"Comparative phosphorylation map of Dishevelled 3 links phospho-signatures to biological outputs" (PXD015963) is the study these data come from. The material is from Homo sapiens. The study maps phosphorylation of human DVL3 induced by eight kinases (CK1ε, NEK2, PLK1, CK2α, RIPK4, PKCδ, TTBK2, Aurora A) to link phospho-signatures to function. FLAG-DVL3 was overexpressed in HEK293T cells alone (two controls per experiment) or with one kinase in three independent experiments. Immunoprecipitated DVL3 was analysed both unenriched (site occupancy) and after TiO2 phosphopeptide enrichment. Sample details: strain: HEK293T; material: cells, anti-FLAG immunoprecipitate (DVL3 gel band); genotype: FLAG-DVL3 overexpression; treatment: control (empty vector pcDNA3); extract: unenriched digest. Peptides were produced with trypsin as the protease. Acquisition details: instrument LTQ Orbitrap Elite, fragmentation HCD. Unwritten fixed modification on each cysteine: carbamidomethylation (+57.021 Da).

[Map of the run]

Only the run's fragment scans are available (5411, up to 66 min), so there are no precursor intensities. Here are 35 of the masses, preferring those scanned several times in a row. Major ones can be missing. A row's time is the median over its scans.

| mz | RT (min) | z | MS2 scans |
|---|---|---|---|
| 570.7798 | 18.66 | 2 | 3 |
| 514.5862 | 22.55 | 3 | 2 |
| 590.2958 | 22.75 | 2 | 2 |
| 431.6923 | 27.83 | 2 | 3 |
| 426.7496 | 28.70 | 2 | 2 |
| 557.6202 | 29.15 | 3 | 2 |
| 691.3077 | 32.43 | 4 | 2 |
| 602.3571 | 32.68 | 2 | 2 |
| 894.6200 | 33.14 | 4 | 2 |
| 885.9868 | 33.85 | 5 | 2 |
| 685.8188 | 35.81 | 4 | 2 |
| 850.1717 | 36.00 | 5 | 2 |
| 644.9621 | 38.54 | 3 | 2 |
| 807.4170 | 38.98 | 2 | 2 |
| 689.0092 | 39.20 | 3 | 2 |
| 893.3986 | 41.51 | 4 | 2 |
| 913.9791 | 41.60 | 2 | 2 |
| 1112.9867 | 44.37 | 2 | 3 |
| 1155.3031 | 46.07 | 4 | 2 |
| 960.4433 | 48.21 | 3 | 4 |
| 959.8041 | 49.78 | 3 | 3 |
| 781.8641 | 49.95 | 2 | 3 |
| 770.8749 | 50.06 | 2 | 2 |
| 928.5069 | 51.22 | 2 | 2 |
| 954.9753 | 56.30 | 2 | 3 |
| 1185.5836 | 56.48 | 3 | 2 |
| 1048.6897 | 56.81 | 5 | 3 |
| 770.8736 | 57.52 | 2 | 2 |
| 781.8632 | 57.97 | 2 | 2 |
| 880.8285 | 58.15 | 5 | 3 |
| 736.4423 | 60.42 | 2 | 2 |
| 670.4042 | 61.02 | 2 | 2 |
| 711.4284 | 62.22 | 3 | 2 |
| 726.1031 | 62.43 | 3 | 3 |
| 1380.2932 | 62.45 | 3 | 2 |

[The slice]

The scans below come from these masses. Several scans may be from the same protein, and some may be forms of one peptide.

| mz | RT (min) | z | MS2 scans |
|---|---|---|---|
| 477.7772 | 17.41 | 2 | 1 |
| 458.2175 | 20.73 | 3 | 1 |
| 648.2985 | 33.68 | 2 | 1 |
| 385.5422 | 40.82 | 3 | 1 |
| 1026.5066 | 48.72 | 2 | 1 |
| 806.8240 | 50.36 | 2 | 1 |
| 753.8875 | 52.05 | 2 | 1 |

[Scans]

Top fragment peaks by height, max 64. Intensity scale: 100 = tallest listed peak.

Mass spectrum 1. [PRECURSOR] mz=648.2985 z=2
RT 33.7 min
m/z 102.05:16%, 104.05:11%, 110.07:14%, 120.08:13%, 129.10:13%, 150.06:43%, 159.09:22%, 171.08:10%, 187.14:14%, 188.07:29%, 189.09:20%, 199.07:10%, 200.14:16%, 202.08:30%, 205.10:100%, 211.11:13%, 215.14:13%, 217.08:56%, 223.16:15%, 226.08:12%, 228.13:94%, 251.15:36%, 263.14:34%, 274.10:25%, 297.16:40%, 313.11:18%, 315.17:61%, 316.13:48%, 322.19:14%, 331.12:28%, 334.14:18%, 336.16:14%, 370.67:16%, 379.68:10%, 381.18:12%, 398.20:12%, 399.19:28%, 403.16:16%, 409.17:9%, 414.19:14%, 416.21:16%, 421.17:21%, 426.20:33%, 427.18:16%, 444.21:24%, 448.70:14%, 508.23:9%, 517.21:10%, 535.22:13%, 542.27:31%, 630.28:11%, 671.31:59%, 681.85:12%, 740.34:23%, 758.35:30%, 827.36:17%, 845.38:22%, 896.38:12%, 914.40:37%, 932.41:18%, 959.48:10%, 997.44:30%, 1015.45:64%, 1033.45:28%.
Sequence: HLAGYESSSTLM (confidence 0.99)
Peak labels: immonium E at 102.05, immonium M at 104.05, immonium H at 110.07, y1 at 150.06, a2 at 223.16, b2 at 251.15, y2 at 263.14, b3 at 322.19, b6 2+ at 336.16, b7-H2O 2+ at 370.67, b7 2+ at 379.68, b8-H2O 2+ at 414.19, int(AGYE) at 421.17, b10-H2O 2+ at 508.23, b5 at 542.27, b6 at 671.31, b7-H2O at 740.34, b7 at 758.35, b8-H2O at 827.36, b8 at 845.38, b9-H2O at 914.40, b9 at 932.41, b10-H2O at 1015.45, b10 at 1033.45

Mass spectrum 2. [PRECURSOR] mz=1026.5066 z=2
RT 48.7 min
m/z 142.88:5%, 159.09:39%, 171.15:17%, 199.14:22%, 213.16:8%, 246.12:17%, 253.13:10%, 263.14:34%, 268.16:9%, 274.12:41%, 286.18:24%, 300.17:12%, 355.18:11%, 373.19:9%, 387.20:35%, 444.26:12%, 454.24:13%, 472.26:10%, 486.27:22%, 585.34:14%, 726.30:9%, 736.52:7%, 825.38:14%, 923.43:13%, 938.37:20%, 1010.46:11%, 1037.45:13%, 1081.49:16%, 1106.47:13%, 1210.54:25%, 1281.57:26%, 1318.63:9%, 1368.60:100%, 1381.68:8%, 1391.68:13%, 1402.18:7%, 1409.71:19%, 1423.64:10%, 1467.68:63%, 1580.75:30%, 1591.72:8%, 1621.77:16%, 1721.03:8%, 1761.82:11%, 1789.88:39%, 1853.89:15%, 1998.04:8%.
Sequence: VVSWLVSSDNPQPEMAPPV (confidence 0.70)
Peak labels: immonium W at 159.09, a2 at 171.15, b2 at 199.14, int(LV) at 213.16, int(SW-CO) at 246.12, b3-H2O at 268.16, int(SW) at 274.12, b3 at 286.18, int(WL) at 300.17, int(VSW-H2O) at 355.18, int(VSW) at 373.19, int(SWL) at 387.20, a4 at 444.26, b4-H2O at 454.24, b4 at 472.26, int(VSWL) at 486.27, b5 at 585.34, y12 at 1281.57, y13 at 1368.60, b13-H2O at 1391.68, b13 at 1409.71, y14 at 1467.68, y15 at 1580.75, y17 at 1853.89

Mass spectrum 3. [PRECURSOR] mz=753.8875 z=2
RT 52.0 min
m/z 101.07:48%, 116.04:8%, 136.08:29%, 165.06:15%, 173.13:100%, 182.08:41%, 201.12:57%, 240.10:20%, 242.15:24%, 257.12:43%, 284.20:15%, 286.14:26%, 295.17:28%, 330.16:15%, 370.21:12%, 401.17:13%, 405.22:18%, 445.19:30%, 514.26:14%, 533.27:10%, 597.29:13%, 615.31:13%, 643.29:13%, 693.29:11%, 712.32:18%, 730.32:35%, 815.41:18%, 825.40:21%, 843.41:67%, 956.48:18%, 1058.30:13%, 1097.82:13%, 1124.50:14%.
Sequence: TVEDLDGLIQQIY (confidence 0.99)
Peak labels: immonium Q at 101.07, immonium Y at 136.08, a2 at 173.13, y1 at 182.08, b2 at 201.12, int(IQ) at 242.15, int(QQ) at 257.12, int(LDG) at 286.14, y2 at 295.17, b3 at 330.16, int(IQQ) at 370.21, int(DLDG) at 401.17, b4 at 445.19, y4-H2O at 533.27, b7-H2O at 712.32, b7 at 730.32, a8 at 815.41, b8-H2O at 825.40, b8 at 843.41, b9 at 956.48

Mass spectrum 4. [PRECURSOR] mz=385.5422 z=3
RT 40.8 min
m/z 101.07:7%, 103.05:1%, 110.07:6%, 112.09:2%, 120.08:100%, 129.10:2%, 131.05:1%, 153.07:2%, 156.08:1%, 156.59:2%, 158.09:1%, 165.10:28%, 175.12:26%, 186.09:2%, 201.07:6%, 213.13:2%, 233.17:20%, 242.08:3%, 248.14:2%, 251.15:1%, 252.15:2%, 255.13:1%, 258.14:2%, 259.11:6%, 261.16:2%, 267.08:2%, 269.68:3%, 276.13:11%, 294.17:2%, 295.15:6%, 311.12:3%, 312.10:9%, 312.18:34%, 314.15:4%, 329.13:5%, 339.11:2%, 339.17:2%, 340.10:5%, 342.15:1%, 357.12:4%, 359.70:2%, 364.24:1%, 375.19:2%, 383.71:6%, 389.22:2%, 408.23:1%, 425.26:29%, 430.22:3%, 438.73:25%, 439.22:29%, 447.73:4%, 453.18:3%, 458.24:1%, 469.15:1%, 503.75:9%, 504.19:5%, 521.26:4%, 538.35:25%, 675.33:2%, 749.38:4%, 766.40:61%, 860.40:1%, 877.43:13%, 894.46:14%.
Sequence: FLQKYYHR (confidence 0.75)
Peak labels: immonium Q at 101.07, immonium H at 110.07, immonium R-NH3 at 112.09, immonium F at 120.08, y2 2+ at 156.59, y1-NH3 at 158.09, y1 at 175.12, a2 at 233.17, b2 at 261.16, y2-H2O at 294.17, y2-NH3 at 295.15, y2 at 312.18, y5-NH3 2+ at 375.19, y5 2+ at 383.71, b3 at 389.22, y6-NH3 2+ at 439.22, y6 2+ at 447.73, y5-NH3 at 749.38, y5 at 766.40, y6-NH3 at 877.43, y6 at 894.46

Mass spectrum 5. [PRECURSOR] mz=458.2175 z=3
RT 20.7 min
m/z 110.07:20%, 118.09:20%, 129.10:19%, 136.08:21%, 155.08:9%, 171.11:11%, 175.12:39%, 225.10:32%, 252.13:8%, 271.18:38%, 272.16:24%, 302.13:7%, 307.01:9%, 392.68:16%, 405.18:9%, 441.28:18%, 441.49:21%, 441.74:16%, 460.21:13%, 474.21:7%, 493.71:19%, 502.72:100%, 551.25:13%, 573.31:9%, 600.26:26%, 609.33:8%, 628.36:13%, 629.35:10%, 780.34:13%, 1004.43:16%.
Sequence: SHHTHPSYGPPGV (confidence 0.99)
Peak labels: immonium H at 110.07, y1 at 118.09, immonium Y at 136.08, int(GP) at 155.08, b2 at 225.10, int(GPP) at 252.13, y3 at 272.16, b7 2+ at 392.68, int(PSYG) at 405.18, b8 2+ at 474.21, b9-H2O 2+ at 493.71, b9 2+ at 502.72, b10 2+ at 551.25, b5 at 600.26, b9 at 1004.43

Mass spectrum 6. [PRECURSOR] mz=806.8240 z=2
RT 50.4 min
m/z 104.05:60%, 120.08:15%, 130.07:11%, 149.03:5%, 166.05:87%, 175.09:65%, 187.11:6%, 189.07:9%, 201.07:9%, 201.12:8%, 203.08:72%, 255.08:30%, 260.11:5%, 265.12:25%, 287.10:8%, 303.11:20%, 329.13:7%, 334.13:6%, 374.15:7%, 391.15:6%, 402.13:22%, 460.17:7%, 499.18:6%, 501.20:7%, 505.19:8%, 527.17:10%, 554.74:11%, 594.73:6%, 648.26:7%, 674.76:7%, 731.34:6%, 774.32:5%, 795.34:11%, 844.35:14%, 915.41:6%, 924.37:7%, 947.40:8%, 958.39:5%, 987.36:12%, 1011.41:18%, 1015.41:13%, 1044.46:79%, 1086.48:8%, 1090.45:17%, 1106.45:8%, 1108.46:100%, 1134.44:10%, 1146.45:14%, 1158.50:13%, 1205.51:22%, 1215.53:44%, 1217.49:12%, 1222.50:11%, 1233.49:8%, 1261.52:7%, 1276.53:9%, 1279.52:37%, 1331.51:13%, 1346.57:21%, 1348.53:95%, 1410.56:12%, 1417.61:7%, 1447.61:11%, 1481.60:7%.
Sequence: MAMGNPSEFFVDVM[Oxidation] with a sodium ion in place of a proton (+21.982 Da); the site is not settled (confidence 0.90)
Peak labels: immonium M at 104.05, immonium F at 120.08, y1 at 166.05, a2 at 175.09, int(MG) at 189.07, y2-CH4SO at 201.12, b2 at 203.08, int(AMG) at 260.11, y2 at 265.12, int(MGN) at 303.11, b3 at 334.13, int(AMGN) at 374.15, b4 at 391.15, y3 at 402.13, y4 at 501.20, b5 at 505.19, y5 at 648.26, y6-CH4SO at 731.34, y6 at 795.34, y7 at 924.37, y8 at 1011.41, y9-CH4SO at 1044.46, y9-H2O at 1090.45, y9 at 1108.46, y11-CH4SO at 1215.53, y10 at 1222.50, y11-H2O at 1261.52, y11 at 1279.52, b12-NH3 at 1331.51, y12-CH4SO at 1346.57, b12 at 1348.53, y12 at 1410.56, y13-CH4SO at 1417.61, b13 at 1447.61, y13 at 1481.60

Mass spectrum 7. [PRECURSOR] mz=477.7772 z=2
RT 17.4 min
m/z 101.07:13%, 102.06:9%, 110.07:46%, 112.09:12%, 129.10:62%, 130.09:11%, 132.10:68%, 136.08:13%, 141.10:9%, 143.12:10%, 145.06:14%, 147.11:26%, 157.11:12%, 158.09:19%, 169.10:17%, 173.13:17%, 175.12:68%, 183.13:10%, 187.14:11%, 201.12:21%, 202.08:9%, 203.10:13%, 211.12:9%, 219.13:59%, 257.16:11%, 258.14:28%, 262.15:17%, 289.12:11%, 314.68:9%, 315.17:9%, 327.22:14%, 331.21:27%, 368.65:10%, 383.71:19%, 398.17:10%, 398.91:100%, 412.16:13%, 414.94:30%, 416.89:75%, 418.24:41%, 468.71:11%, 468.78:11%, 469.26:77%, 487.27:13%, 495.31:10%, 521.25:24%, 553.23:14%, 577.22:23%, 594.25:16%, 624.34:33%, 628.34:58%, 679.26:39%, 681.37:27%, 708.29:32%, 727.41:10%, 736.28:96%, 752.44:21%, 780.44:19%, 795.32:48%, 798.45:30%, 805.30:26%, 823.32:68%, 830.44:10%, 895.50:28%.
Sequence: RAVPAEGVR (confidence 0.95)
Peak labels: immonium E at 102.06, immonium R-NH3 at 112.09, y1-H2O at 157.11, y1-NH3 at 158.09, y1 at 175.12, b2-NH3 at 211.12, y2-NH3 at 257.16, y6 2+ at 314.68, b3 at 327.22, y3 at 331.21, parent-H2O 2+ at 468.78, parent-NH3 2+ at 469.26, b5 at 495.31, b6 at 624.34, y6 at 628.34, b7 at 681.37, y7 at 727.41, a8 at 752.44, b8 at 780.44, y8 at 798.45

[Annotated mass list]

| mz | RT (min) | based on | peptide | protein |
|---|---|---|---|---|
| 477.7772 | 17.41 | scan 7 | RAVPAEGVR | MOGS |
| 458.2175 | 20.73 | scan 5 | SHHTHPSYGPPGV | DVL3 |
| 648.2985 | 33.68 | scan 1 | HLAGYESSSTLM | DVL2 |
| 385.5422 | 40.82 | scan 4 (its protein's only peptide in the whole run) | FLQKYYHR (uncertain) | MFAP1, if the peptide is right (rests on one peptide) |
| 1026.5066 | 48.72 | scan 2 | VVSWLVSSDNPQPEMAPPV (uncertain) | DVL2, if the peptide is right |
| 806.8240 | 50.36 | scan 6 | MAMGNPSEFFVDVM[Oxidation], carrying a sodium ion in place of a proton (+21.982 Da) at an undetermined site | DVL3 (or a close relative) |
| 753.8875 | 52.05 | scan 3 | TVEDLDGLIQQIY | AKAP8L |

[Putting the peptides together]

- Scans 5 and 6: 2 peptides of Segment polarity protein dishevelled homolog DVL-3 (DVL3, Q92997). These scans cover residues 646-658 and 703-716 of its 716 residues. 1 of the peptides could also come from a close relative.